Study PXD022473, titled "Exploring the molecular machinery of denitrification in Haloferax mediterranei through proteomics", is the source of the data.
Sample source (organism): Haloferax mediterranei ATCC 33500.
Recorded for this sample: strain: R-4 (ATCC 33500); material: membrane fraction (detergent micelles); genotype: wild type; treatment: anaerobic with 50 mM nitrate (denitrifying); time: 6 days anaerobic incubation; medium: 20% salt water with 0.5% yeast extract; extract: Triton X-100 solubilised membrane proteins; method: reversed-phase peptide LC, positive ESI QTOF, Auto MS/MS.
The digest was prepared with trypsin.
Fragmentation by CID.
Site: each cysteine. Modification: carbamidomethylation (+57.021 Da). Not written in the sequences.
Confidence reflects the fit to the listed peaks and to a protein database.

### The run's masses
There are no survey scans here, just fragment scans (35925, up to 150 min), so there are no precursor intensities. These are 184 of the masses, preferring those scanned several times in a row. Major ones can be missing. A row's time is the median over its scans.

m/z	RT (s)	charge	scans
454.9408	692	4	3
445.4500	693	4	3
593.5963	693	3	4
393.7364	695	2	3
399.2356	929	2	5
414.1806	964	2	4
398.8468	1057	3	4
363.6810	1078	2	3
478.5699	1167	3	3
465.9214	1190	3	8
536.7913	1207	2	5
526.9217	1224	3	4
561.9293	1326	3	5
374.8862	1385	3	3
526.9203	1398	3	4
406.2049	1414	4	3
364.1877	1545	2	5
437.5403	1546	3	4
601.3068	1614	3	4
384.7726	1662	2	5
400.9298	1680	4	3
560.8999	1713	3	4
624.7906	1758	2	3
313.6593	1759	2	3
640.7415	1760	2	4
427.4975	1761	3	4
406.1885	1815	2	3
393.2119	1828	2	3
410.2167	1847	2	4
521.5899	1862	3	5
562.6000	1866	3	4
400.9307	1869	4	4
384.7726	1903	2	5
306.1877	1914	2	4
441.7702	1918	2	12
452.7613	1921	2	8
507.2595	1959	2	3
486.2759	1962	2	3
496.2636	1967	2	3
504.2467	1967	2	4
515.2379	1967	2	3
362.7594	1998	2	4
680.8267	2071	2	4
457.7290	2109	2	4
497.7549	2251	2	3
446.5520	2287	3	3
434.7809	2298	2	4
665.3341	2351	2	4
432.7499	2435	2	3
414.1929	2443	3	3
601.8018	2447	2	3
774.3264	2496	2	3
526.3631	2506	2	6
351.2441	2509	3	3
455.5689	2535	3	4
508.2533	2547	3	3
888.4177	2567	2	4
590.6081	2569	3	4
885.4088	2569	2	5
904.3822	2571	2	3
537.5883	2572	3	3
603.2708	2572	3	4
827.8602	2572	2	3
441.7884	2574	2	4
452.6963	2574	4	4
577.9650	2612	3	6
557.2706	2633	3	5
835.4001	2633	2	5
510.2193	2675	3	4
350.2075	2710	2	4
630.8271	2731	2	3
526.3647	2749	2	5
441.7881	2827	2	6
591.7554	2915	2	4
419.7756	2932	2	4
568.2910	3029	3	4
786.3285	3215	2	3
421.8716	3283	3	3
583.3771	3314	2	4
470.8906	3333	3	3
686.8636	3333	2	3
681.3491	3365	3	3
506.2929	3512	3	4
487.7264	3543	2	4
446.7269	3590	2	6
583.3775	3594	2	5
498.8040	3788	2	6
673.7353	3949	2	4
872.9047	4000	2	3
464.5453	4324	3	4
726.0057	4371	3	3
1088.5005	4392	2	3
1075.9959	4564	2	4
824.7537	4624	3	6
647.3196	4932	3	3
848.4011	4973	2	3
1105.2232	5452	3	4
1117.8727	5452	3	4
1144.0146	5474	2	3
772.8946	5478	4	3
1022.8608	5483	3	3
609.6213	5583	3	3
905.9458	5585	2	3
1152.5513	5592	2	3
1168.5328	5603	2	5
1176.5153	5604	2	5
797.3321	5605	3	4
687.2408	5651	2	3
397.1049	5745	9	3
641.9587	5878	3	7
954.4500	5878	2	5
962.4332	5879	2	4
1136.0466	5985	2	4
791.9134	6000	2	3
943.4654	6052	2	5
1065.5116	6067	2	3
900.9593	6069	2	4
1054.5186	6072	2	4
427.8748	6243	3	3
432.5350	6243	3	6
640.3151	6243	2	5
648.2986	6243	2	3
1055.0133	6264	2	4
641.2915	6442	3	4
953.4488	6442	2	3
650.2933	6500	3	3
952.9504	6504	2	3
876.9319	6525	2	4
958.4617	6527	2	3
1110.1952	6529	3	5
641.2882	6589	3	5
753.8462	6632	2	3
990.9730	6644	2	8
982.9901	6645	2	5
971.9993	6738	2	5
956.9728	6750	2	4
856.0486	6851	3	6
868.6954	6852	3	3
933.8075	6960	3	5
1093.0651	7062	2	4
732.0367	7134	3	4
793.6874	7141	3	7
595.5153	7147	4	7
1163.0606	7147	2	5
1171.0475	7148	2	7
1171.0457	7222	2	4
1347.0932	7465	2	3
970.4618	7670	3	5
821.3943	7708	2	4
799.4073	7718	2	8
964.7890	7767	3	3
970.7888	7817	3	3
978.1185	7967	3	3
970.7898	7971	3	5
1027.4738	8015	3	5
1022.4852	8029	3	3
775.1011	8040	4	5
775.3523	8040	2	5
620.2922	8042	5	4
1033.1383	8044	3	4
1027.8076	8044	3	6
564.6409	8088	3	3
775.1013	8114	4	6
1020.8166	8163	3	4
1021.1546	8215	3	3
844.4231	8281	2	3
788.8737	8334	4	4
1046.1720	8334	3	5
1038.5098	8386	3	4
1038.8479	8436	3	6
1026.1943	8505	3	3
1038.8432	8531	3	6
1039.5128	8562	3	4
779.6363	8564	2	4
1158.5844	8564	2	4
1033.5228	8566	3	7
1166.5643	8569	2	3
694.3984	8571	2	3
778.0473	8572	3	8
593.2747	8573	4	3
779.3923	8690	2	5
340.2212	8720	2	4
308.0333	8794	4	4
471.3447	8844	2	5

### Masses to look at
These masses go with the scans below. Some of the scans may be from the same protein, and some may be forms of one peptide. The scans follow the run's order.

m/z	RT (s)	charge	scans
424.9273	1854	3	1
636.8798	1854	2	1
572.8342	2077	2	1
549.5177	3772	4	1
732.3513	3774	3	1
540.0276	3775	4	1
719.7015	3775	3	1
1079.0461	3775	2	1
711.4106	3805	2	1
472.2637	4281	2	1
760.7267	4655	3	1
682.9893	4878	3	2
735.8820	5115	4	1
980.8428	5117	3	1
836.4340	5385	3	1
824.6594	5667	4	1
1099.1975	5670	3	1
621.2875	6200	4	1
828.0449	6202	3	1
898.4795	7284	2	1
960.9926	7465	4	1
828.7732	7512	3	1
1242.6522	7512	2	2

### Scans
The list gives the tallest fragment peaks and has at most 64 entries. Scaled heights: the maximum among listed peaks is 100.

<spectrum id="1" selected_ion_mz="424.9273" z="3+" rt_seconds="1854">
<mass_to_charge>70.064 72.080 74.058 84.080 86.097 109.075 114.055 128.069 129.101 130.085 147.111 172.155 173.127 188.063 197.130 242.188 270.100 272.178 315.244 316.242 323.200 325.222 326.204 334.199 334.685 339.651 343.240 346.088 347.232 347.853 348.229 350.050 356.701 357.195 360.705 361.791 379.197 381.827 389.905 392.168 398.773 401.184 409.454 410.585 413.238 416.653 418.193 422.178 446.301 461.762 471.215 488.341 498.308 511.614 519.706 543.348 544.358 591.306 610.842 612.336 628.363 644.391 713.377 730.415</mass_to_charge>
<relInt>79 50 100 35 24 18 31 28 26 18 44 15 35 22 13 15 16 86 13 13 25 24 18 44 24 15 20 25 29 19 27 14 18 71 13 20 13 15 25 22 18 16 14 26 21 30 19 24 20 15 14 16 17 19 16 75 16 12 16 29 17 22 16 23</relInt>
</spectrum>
Peak identities: 272.178 is y5++ | 70.064 is imm P | 543.348 is y5+ | 357.195 is b6-NH3++ | 72.080 is imm V | 147.111 is y1+ | 612.336 is b5-NH3+ | 347.232 is y3+ | 86.097 is imm L/I | 325.222 is b3-H2O+ | 730.415 is b6+ | 644.391 is y6+ | 343.240 is b3+ | 446.301 is y4+ | 130.085 is y1-NH3+ | 356.701 is b6-H2O++ | 326.204 is b3-NH3+ | 713.377 is b6-NH3+ | 242.188 is b2+ | 197.130 is int PV | 315.244 is a3+
Call: KITK(+43.01)DTPVTVK
Certainty: 85%
Source protein: Adhesin (znuA, I3R775)

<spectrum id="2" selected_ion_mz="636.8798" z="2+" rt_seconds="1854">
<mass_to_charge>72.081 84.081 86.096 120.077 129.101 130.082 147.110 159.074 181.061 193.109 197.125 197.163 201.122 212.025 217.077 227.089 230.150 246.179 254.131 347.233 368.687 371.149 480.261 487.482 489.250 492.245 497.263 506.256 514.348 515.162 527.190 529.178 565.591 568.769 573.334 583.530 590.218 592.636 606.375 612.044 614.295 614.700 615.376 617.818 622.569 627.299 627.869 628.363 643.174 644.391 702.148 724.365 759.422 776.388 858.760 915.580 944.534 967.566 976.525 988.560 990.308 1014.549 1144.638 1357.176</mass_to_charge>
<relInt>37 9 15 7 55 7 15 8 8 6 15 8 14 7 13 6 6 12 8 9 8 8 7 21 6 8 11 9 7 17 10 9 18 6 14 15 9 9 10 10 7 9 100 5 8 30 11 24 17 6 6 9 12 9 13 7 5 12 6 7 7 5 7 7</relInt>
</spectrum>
Peak identities: 129.101 is y1-H2O+ | 72.081 is imm V | 628.363 is precursor-NH3++ | 147.110 is y1+ | 86.096 is imm L/I | 759.422 is y7+ | 246.179 is y2+ | 627.869 is precursor-H2O++ | 84.081 is imm K-NH3 | 347.233 is y3+ | 1144.638 is y10+ | 644.391 is y6+ | 1014.549 is y9-NH3+
Call: KITK(+43.01)DTPVTVK
Certainty: 40%
Could also be: K(+43.01)ITKDTPVTVK - 30%
Source protein: Adhesin (znuA, I3R775), if the peptide is right

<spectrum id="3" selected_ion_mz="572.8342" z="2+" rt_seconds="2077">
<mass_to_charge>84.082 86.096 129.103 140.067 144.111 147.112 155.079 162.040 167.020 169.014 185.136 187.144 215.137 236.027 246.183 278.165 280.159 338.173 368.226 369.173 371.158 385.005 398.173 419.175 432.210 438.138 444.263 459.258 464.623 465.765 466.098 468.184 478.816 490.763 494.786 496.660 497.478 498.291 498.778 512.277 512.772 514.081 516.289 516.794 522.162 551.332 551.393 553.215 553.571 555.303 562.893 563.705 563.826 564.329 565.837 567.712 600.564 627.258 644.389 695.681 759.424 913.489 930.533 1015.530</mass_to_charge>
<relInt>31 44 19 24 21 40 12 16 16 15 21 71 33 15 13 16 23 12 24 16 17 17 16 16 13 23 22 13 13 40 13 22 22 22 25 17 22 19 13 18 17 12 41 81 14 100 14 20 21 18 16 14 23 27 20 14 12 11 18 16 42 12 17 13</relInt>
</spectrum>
Against scan 1, the neutral mass is about 128.11 Da lighter. Shared peaks include scan 1's y1+ and y6+. Shifted by that mass: that scan's b3+ to 215.137 (b2+ here).
Peak identities: 187.144 is a2+ | 86.096 is imm L/I | 759.424 is y7+ | 516.289 is y9++ | 147.112 is y1+ | 465.765 is y8++ | 215.137 is b2+ | 564.329 is precursor-NH3++ | 368.226 is b3-H2O+ | 563.826 is precursor-H2O++ | 129.103 is y1-H2O+ | 644.389 is y6+ | 930.533 is y8+ | 246.183 is y2+ | 913.489 is y8-NH3+
Call: ITK(+43.01)DTPVTVK
Certainty: 90%
Source protein: Adhesin (znuA, I3R775)

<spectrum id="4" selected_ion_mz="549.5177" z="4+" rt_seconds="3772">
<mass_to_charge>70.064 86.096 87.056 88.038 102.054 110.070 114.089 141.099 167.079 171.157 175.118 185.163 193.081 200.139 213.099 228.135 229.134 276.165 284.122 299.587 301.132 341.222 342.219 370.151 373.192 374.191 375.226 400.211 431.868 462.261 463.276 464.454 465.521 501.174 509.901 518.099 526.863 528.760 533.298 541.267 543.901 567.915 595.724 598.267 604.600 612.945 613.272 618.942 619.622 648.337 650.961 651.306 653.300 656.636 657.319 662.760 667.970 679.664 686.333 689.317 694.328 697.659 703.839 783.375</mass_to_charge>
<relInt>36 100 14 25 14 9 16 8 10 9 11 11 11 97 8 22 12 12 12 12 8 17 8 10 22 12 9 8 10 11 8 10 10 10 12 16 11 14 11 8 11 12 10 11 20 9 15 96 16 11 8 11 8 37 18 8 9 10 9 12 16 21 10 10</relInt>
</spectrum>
Peak identities: 86.096 is imm L/I | 200.139 is a2+ | 618.942 is y17+++ | 656.636 is y18+++ | 70.064 is imm P | 88.038 is imm D | 373.192 is y7++ | 228.135 is b2+ | 341.222 is b3+ | 694.328 is y19+++ | 87.056 is a1+ | 276.165 is y2+ | 284.122 is int PDA | 533.298 is y5+ | 175.118 is y1+ | 462.261 is y4+ | 110.070 is imm H | 375.226 is y3+
Call: NLIPTGLHGHGWEPDASVTR with a potassium ion in place of a proton (+37.956 Da) (unlocalised)
Certainty: 40%
Source protein: Adhesin (znuA, I3R775), if the peptide is right

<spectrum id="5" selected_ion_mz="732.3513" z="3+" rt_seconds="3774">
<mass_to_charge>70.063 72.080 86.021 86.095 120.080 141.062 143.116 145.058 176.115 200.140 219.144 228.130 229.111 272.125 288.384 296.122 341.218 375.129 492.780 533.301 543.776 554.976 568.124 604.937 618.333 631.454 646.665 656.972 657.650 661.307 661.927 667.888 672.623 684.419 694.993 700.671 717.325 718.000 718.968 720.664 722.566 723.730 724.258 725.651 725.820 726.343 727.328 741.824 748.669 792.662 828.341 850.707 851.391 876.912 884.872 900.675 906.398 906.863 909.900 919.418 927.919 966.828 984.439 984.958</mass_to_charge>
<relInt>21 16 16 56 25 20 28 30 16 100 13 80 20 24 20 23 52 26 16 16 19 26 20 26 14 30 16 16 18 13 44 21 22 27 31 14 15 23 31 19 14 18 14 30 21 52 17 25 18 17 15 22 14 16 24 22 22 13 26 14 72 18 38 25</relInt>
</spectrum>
Peak identities: none
Call: unknown

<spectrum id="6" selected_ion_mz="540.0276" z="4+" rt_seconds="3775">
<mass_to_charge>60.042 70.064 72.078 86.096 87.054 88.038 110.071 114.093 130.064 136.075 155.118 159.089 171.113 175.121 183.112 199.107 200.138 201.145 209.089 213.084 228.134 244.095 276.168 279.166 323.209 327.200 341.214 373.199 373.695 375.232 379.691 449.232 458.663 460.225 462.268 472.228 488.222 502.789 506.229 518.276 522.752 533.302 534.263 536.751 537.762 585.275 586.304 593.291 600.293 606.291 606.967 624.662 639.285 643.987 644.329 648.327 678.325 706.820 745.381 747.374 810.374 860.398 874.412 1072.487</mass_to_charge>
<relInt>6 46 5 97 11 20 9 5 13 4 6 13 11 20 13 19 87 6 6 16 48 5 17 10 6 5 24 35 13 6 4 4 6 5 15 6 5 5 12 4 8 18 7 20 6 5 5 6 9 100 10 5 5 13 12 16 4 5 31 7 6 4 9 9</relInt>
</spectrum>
Peak identities: 606.291 is y17+++ | 86.096 is imm L/I | 200.138 is a2+ | 228.134 is b2+ | 70.064 is imm P | 373.199 is y7++ | 745.381 is y7+ | 341.214 is b3+ | 175.121 is y1+ | 88.038 is imm D | 199.107 is int PT | 533.302 is y5+ | 276.168 is y2+ | 213.084 is int PD | 648.327 is y6+ | 462.268 is y4+ | 159.089 is imm W | 643.987 is y18+++ | 171.113 is int GL | 87.054 is a1+ | 110.071 is imm H | 874.412 is y8+ | 323.209 is b3-H2O+ | 375.232 is y3+ | 860.398 is y16++
Call: NLIPTGLHGHGWEPDASVTR
Certainty: 99%
Source protein: Adhesin (znuA, I3R775)

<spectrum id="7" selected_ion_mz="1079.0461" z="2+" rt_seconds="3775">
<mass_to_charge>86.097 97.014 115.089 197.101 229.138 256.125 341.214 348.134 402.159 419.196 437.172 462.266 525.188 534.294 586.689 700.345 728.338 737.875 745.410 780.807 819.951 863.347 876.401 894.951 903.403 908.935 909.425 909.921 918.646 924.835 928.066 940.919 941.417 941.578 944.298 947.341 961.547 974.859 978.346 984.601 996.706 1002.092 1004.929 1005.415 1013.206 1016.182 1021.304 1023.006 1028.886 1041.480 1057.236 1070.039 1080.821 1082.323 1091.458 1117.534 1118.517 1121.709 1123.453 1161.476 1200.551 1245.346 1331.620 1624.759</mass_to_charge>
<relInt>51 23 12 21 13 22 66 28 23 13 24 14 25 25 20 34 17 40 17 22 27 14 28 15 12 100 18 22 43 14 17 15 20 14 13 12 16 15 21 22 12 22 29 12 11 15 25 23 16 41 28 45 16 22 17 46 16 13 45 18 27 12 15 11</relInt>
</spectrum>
Peak identities: 908.935 is y17++ | 341.214 is b3+ | 86.097 is imm L/I | 1117.534 is y10+ | 1070.039 is precursor-H2O++ | 462.266 is y4+ | 1624.759 is b15+
Call: NLIPTGLHGHGWEPDASVTR
Certainty: 60%
Source protein: Adhesin (znuA, I3R775), if the peptide is right

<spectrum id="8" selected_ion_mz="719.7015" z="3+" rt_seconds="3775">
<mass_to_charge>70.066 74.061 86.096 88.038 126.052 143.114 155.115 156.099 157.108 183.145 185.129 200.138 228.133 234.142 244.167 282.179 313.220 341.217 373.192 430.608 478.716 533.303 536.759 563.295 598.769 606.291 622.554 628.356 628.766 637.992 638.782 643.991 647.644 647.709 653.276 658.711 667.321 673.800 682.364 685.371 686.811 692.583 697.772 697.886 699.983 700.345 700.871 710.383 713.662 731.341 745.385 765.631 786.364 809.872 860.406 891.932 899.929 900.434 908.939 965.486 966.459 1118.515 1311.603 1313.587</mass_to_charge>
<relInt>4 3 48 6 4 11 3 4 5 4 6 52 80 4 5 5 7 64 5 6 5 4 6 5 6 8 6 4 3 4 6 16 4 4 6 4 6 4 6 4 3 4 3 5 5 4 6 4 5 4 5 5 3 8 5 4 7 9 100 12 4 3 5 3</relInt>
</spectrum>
The same neutral mass as scan 6, in a different charge state and at about the same time. Recurring here: scan 6's b2+, b3+, y5+, y7+, y7++, y16++, y17+++ and y18+++.
Peak identities: 908.939 is y17++ | 228.133 is b2+ | 341.217 is b3+ | 200.138 is a2+ | 86.096 is imm L/I | 643.991 is y18+++ | 965.486 is y18++ | 900.434 is y17-NH3++ | 606.291 is y17+++ | 313.220 is a3+ | 899.929 is y17-H2O++ | 88.038 is imm D | 563.295 is int PTGLHG | 745.385 is y7+ | 1311.603 is y12+ | 157.108 is y1-H2O+ | 860.406 is y16++ | 373.192 is y7++ | 533.303 is y5+ | 891.932 is b17++ | 70.066 is imm P | 74.061 is imm T
Call: NLIPTGLHGHGWEPDASVTR
Certainty: 90%
Source protein: Adhesin (znuA, I3R775)

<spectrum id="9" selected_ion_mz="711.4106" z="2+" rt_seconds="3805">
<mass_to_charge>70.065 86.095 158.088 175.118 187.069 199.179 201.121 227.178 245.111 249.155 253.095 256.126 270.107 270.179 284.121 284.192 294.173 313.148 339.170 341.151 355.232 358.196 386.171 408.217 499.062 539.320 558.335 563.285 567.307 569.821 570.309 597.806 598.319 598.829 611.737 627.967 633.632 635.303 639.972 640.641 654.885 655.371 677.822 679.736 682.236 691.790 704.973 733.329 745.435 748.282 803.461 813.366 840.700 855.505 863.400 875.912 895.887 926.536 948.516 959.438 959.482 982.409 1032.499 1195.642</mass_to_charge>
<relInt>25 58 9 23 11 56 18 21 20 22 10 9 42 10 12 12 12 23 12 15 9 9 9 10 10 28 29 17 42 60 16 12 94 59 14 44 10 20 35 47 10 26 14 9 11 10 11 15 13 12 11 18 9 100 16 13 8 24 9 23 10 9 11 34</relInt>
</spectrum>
Peak identities: 855.505 is y8+ | 598.319 is y12++ | 569.821 is y11++ | 86.095 is imm L/I | 199.179 is a2+ | 270.107 is int GPD | 567.307 is b6+ | 1195.642 is y12+ | 558.335 is y5+ | 539.320 is a6+ | 70.065 is imm P | 926.536 is y9+ | 175.118 is y1+ | 227.178 is b2+ | 201.121 is int TV | 284.121 is int PDA | 284.192 is b3+ | 187.069 is int DA
Call: ILGPDAPTVANVVR
Certainty: 70%
Source protein: DNA-binding protein (HFX_0632, I3R296), if the peptide is right

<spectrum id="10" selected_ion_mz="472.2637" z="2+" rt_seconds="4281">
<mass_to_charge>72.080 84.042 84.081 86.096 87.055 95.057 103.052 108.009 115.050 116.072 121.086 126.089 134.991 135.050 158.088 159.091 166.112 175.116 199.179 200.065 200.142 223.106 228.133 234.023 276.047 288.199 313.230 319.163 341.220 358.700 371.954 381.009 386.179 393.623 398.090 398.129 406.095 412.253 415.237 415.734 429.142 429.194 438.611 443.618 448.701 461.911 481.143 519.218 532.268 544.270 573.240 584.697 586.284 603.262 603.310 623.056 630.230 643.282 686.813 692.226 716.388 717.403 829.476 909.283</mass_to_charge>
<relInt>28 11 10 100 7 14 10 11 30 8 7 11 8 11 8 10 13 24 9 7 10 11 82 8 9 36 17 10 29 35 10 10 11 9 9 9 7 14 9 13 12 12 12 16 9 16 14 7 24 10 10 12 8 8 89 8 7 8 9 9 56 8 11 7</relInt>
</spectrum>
Peak identities: 86.096 is imm L/I | 603.310 is y5+ | 228.133 is b2+ | 716.388 is y6+ | 288.199 is y2+ | 358.700 is y6++ | 115.050 is b1+ | 341.220 is b3+ | 175.116 is y1+ | 532.268 is y4+ | 412.253 is b4+ | 429.194 is int LAED | 829.476 is y7+ | 200.142 is a2+ | 415.237 is y7++ | 586.284 is y5-NH3+ | 87.055 is a1+
Call: (+43.01)-ALLAEDLR
Certainty: 90%
Source protein: DNA-binding protein (HFX_0632, I3R296)

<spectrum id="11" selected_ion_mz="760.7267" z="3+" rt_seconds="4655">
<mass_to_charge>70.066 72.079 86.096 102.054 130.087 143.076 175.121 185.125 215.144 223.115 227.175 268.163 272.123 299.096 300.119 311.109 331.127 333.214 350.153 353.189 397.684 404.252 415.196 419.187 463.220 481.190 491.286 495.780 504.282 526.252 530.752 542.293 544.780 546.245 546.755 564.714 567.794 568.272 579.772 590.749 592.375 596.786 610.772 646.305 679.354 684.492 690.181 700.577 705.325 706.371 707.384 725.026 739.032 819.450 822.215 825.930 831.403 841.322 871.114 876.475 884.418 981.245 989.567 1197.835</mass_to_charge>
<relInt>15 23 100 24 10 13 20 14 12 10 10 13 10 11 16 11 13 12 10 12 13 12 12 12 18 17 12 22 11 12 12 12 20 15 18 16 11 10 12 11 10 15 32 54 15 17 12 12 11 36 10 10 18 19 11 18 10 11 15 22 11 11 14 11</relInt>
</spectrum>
Peak identities: 86.096 is imm L/I | 646.305 is b12++ | 706.371 is y7+ | 610.772 is b11++ | 102.054 is imm E | 72.079 is imm V | 876.475 is y9+ | 819.450 is y8+ | 989.567 is y10+ | 491.286 is y5+ | 404.252 is y4+ | 333.214 is y3+ | 705.325 is b6+ | 130.087 is y1-NH3+ | 831.403 is b16++ | 272.123 is int AEA
Call: DRGFTQSEVAEALGISQSAVSK
Certainty: 90%
Source protein: DNA-binding protein (HFX_0632, I3R296)

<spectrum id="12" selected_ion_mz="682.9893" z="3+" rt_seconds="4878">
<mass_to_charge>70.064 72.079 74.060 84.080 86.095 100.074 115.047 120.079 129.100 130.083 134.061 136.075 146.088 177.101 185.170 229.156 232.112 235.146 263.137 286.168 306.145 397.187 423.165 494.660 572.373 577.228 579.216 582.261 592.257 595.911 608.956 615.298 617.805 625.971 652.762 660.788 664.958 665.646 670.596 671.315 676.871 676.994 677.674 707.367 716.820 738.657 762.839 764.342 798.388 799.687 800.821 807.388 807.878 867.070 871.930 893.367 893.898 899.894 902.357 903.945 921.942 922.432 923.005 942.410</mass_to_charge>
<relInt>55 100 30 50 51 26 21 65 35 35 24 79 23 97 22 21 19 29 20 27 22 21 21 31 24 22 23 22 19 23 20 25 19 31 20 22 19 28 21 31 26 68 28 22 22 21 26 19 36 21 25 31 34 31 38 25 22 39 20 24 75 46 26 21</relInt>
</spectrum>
Peak identities: none
Call: unidentified

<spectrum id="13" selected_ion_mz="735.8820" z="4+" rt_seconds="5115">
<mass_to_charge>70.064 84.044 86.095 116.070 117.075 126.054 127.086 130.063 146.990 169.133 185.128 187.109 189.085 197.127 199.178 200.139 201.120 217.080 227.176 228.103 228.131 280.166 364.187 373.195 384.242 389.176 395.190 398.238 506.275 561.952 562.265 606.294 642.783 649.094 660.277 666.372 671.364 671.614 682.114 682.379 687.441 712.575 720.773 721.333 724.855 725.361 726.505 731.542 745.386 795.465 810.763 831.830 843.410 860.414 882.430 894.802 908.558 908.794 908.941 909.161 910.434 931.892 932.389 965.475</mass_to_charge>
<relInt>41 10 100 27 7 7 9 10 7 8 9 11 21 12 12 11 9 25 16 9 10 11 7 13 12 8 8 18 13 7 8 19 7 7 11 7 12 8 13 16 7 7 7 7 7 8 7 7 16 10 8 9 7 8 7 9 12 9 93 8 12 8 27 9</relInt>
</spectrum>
Peak identities: 86.095 is imm L/I | 908.941 is y17++ | 70.064 is imm P | 217.080 is b2+ | 189.085 is a2+ | 606.294 is y17+++ | 227.176 is int LI | 745.386 is y7+ | 373.195 is y7++ | 506.275 is b9++ | 197.127 is int PV | 199.178 is int LI-CO | 187.109 is int SV | 84.044 is imm E-H2O | 908.794 is y25+++ | 965.475 is y18++ | 395.190 is b4-H2O+ | 860.414 is y16++ | 169.133 is int PV-CO | 364.187 is y7-H2O++
Call: DTPVTVK(+43.01)NLIPTGLHGHGWEPDASVTR
Certainty: 35%
Source protein: Adhesin (znuA, I3R775), if the peptide is right

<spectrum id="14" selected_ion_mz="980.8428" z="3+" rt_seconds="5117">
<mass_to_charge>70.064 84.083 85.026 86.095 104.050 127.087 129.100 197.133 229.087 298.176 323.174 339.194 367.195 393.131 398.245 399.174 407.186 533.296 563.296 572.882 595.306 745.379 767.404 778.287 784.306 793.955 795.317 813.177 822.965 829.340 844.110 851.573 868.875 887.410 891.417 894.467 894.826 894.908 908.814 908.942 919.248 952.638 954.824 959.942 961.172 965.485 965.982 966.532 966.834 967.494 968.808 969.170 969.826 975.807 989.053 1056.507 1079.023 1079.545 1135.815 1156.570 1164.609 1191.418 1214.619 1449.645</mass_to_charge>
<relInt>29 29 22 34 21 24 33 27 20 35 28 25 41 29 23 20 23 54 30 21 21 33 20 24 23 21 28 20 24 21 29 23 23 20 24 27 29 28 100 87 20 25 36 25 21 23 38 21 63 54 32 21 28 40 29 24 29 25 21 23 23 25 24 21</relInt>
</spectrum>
Peak identities: 908.814 is y25+++ | 908.942 is y17++ | 533.296 is y5+ | 965.982 is y18++ iso1 | 86.095 is imm L/I | 745.379 is y7+ | 70.064 is imm P | 1164.609 is y21++ | 965.485 is y18++ | 595.306 is b6-H2O+ | 767.404 is b7-NH3+
Call: DTPVTVK(+43.01)NLIPTGLHGHGWEPDASVTR
Certainty: 40%
Source protein: Adhesin (znuA, I3R775), if the peptide is right

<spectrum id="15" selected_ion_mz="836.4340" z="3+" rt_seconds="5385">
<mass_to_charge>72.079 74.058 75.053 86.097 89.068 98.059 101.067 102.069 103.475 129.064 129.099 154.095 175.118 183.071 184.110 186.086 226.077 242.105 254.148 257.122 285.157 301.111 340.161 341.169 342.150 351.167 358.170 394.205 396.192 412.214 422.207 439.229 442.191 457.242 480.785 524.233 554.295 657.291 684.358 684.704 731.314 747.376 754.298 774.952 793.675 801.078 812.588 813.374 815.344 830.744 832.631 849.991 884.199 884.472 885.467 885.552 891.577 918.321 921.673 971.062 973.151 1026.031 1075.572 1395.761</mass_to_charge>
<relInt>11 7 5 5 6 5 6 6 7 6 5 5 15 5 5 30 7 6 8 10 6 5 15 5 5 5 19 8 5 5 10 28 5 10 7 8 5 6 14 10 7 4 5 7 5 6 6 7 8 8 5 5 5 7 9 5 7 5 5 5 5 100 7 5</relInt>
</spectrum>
Peak identities: 1026.031 is y20++ | 186.086 is b2+ | 439.229 is b5-H2O+ | 358.170 is b4+ | 340.161 is b4-H2O+ | 175.118 is y1+ | 72.079 is imm V | 457.242 is b5+ | 257.122 is b3+ | 254.148 is int VPG | 830.744 is precursor-NH3+++ | 884.472 is y17++ | 1075.572 is y21++ | 657.291 is int PGEPEF | 554.295 is b6+ | 885.552 is y9+ | 86.097 is imm L/I
Call: GQATVPGEPEFGVSEHVAGVLLSAR
Certainty: 90%
Source protein: DNA-binding protein (HFX_0632, I3R296)

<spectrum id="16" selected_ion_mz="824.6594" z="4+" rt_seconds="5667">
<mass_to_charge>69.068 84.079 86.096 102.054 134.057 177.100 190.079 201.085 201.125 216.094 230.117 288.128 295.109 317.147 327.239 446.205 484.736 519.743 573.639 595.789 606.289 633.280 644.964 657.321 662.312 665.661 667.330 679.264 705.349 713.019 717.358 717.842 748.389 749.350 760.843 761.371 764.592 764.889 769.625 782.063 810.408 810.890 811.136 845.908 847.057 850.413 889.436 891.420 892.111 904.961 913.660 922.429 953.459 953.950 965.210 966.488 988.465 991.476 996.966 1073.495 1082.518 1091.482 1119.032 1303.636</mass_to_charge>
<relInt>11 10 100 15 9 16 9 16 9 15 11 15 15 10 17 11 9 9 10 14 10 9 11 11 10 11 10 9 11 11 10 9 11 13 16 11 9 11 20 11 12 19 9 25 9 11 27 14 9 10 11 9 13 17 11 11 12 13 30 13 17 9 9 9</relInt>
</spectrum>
Peak identities: 86.096 is imm L/I | 996.966 is y18++ | 889.436 is y16++ | 845.908 is y15++ | 177.100 is a2+ | 760.843 is y13++ | 102.054 is imm E | 891.420 is y8+ | 749.350 is b7+ | 1073.495 is y20-NH3++ | 953.459 is y17++ | 988.465 is y18-NH3++ | 810.408 is y14++ | 446.205 is y8++ | 705.349 is y6+ | 317.147 is int TQS | 606.289 is y5+ | 1303.636 is b13+
Call: GFTQSEVAEALGISQSAVSK(+43.01)YAHGEVSTNER
Certainty: 30%
Source protein: DNA-binding protein (HFX_0632, I3R296), if the peptide is right

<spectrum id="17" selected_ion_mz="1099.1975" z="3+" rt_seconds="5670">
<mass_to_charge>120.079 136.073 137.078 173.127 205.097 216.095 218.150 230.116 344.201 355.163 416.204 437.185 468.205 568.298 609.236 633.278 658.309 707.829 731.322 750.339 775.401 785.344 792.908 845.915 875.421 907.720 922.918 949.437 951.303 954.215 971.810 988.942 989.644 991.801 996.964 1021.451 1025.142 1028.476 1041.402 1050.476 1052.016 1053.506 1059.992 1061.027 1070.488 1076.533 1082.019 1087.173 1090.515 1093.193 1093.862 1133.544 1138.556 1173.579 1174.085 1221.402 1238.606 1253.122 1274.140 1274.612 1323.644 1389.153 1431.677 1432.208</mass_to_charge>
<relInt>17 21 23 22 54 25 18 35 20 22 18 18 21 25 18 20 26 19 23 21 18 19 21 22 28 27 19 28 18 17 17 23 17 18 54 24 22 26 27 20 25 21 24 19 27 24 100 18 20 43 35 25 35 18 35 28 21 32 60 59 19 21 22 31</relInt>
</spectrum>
Peak identities: none
Call: not identified

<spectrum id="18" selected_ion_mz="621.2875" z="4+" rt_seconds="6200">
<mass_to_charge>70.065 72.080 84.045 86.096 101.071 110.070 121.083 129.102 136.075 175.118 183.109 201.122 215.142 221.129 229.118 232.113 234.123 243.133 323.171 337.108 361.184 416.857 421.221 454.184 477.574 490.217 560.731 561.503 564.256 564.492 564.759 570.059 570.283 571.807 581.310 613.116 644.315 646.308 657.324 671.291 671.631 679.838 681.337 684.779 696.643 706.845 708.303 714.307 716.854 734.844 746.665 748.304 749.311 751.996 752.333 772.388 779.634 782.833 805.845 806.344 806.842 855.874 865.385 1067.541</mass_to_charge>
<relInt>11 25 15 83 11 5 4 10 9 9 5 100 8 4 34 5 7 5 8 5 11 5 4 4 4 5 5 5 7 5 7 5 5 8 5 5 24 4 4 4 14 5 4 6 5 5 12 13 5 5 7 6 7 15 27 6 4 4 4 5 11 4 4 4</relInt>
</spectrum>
Peak identities: 201.122 is a2+ | 86.096 is imm L/I | 229.118 is b2+ | 752.333 is y19+++ iso1 | 72.080 is imm V | 644.315 is y5+ | 751.996 is y19+++ | 84.045 is imm E-H2O | 714.307 is y18+++ | 70.065 is imm P | 101.071 is imm Q | 361.184 is y3+ | 175.118 is y1+ | 564.256 is y19++++ | 772.388 is y6+ | 243.133 is int IE | 110.070 is imm H | 671.291 is y17+++ | 855.874 is b15++
Call: DIIEADAFIHVGEDFQPWADR, carrying a potassium ion in place of a proton (+37.956 Da) at an undetermined site
Certainty: 40%
Source protein: Adhesin (znuA, I3R775), if the peptide is right

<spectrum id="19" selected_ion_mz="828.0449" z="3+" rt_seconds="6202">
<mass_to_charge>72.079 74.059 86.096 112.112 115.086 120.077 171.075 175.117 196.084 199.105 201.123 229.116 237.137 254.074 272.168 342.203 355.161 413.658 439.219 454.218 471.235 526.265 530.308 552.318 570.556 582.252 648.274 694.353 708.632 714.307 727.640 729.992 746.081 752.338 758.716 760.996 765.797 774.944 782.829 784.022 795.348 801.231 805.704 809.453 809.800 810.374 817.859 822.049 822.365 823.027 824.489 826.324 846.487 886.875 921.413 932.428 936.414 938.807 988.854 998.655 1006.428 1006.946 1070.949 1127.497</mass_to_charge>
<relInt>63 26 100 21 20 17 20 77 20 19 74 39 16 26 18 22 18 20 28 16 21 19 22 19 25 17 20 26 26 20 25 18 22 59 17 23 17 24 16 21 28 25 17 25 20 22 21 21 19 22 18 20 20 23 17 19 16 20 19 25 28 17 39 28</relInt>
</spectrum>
Peak identities: none
Call: no reliable match

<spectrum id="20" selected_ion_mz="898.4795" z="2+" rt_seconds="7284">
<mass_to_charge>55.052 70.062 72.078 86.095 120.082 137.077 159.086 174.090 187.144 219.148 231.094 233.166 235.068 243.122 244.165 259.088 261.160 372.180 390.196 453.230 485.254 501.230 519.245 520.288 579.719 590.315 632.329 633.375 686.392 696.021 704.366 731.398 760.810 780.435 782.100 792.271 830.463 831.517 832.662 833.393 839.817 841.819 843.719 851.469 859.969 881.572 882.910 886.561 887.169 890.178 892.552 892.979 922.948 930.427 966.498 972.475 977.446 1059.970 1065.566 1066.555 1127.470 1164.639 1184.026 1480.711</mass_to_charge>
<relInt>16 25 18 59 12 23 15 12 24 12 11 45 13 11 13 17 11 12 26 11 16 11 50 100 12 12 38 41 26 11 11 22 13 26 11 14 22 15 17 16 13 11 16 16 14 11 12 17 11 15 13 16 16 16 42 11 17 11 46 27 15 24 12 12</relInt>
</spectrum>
Peak identities: 520.288 is y4+ | 86.095 is imm L/I | 519.245 is b4+ | 1065.566 is y9+ | 233.166 is a2+ | 966.498 is y8+ | 633.375 is y5+ | 632.329 is b5+ | 390.196 is b3+ | 780.435 is y6+ | 70.062 is imm P | 1164.639 is y10+ | 731.398 is b6+ | 830.463 is b7+ | 72.078 is imm V | 851.469 is y7+ | 120.082 is imm F | 261.160 is b2+ | 501.230 is b4-H2O+
Call: FIEEIVVDAFLPTFR
Certainty: 90%
Source protein: DNA-binding protein (HFX_0632, I3R296)

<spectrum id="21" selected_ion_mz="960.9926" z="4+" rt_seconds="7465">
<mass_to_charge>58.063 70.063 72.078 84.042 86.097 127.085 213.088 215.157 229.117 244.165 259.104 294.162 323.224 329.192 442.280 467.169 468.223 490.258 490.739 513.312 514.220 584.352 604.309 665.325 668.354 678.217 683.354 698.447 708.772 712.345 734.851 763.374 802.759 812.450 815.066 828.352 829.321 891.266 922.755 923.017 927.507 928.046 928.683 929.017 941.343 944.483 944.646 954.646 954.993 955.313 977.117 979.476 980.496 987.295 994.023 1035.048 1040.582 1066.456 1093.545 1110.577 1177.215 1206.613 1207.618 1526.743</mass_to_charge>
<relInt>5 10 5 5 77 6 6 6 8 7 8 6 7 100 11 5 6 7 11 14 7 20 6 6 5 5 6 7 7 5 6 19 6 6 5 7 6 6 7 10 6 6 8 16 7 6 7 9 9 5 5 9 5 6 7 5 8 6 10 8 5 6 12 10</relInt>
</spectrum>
Peak identities: 329.192 is y3+ | 86.097 is imm L/I | 584.352 is y6+ | 763.374 is y15++ | 513.312 is y5+ | 442.280 is y4+ | 70.063 is imm P | 1093.545 is b11+ | 1110.577 is y11-NH3+ | 229.117 is int VE | 259.104 is int GSN | 1040.582 is y10+ | 927.507 is y9+ | 812.450 is y8+ | 213.088 is int PD | 1206.613 is b12+ | 72.078 is imm V
Call: MLTNTSGFAGLIPNVGSNLVESLPDADSIDDIAAIPGR
Certainty: 90%
Source protein: DNA-binding protein (HFX_0632, I3R296)

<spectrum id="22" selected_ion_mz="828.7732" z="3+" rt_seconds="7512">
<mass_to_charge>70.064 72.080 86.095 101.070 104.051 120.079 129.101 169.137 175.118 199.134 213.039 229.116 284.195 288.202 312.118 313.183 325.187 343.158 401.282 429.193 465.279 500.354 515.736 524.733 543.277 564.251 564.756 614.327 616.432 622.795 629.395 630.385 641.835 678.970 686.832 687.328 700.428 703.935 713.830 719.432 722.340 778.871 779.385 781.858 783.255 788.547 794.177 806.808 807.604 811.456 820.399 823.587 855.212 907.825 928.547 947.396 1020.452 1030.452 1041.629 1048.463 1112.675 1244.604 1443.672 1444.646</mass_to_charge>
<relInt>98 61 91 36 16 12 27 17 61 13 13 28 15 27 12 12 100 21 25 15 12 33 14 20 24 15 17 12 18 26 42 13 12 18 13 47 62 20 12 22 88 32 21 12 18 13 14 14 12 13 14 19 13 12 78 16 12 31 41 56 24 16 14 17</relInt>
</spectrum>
Peak identities: 325.187 is int PVQ | 70.064 is imm P | 86.095 is imm L/I | 928.547 is y8+ | 700.428 is y6+ | 72.080 is imm V | 175.118 is y1+ | 1048.463 is b11+ | 629.395 is y5+ | 1041.629 is y9+ | 101.070 is imm Q | 500.354 is y4+ | 1030.452 is b11-H2O+ | 229.116 is int VE | 288.202 is y2+ | 401.282 is y3+ | 543.277 is b6+ | 1112.675 is y10+ | 343.158 is b4+ | 947.396 is b10+ | 1244.604 is b13+ | 104.051 is imm M | 284.195 is int ALV | 1443.672 is b15+ | 811.456 is y7-H2O+
Call: IGDGLSTGDMTPVQALVEAEVLIR
Certainty: 99%
Source protein: DNA-binding protein (HFX_0632, I3R296)

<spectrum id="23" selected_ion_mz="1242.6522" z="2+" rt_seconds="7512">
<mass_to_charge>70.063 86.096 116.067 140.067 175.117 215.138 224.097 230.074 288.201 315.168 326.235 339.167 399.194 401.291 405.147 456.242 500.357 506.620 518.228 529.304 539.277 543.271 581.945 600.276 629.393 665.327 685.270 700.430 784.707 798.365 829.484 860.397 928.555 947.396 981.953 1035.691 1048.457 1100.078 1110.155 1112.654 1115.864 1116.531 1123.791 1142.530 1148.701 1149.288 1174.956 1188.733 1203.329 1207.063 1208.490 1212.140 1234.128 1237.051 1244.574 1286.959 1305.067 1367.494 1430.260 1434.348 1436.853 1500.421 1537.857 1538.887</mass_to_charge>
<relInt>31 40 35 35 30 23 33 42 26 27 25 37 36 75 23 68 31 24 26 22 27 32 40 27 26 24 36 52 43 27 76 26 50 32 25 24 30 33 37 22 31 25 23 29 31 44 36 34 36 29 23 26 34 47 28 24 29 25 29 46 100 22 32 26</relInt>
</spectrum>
The same neutral mass as scan 22, at another charge and at about the same time. The peaks in common include scan 22's y1+, y2+, y3+, y4+, y5+, y6+, y8+ and y10+.
Peak identities: 1436.853 is y13+ | 829.484 is y7+ | 401.291 is y3+ | 456.242 is b5+ | 700.430 is y6+ | 928.555 is y8+ | 230.074 is int GDG | 86.096 is imm L/I | 1234.128 is precursor-NH3++ | 1100.078 is y21++ | 1537.857 is y14+ | 543.271 is b6+ | 947.396 is b10+ | 500.357 is y4+ | 70.063 is imm P | 1048.457 is b11+ | 175.117 is y1+ | 1244.574 is b13+ | 798.365 is b9-H2O+ | 629.393 is y5+ | 288.201 is y2+ | 1112.654 is y10+
Call: IGDGLSTGDMTPVQALVEAEVLIR
Certainty: 99%
Source protein: DNA-binding protein (HFX_0632, I3R296)

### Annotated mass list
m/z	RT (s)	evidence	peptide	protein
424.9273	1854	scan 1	KITK(+43.01)DTPVTVK	znuA
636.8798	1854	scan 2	KITK(+43.01)DTPVTVK (only a guess)	znuA, if the peptide is right
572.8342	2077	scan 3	ITK(+43.01)DTPVTVK	znuA
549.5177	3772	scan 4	NLIPTGLHGHGWEPDASVTR + a potassium ion in place of a proton (+37.956 Da) (site open) (only a guess)	znuA, if the peptide is right
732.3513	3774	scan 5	unassigned	-
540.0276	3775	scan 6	NLIPTGLHGHGWEPDASVTR	znuA
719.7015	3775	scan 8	NLIPTGLHGHGWEPDASVTR	znuA
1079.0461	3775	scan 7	NLIPTGLHGHGWEPDASVTR (uncertain)	znuA, if the peptide is right
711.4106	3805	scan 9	ILGPDAPTVANVVR (uncertain)	DNA-binding protein (I3R296), if the peptide is right
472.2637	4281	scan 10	(+43.01)-ALLAEDLR	DNA-binding protein (I3R296)
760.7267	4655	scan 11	DRGFTQSEVAEALGISQSAVSK	DNA-binding protein (I3R296)
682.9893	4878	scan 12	unassigned	-
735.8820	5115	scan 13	DTPVTVK(+43.01)NLIPTGLHGHGWEPDASVTR (only a guess)	znuA, if the peptide is right
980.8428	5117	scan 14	DTPVTVK(+43.01)NLIPTGLHGHGWEPDASVTR (only a guess)	znuA, if the peptide is right
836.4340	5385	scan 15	GQATVPGEPEFGVSEHVAGVLLSAR	DNA-binding protein (I3R296)
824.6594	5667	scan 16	GFTQSEVAEALGISQSAVSK(+43.01)YAHGEVSTNER (only a guess)	DNA-binding protein (I3R296), if the peptide is right
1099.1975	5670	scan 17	unassigned	-
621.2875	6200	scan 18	DIIEADAFIHVGEDFQPWADR, carrying a potassium ion in place of a proton (+37.956 Da) at an undetermined site (only a guess)	znuA, if the peptide is right
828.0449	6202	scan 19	unassigned	-
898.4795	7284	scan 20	FIEEIVVDAFLPTFR	DNA-binding protein (I3R296)
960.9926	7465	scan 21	MLTNTSGFAGLIPNVGSNLVESLPDADSIDDIAAIPGR	DNA-binding protein (I3R296)
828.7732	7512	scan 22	IGDGLSTGDMTPVQALVEAEVLIR	DNA-binding protein (I3R296)
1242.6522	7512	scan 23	IGDGLSTGDMTPVQALVEAEVLIR	DNA-binding protein (I3R296)

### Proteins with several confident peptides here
- Scans 1, 3, 6 and 8: 3 peptides of Adhesin (znuA, I3R775). These scans cover residues 68-98 of its 358 residues. Scans 2, 4, 7, 13, 14 and 18 may belong here too.
- Scans 10, 11, 15, 20, 21, 22 and 23: 6 peptides of DNA-binding protein (HFX_0632, I3R296). These scans cover residues 3-47, 72-95, 146-183 and 189-213 of its 299 residues. Scans 9 and 16 may belong here too.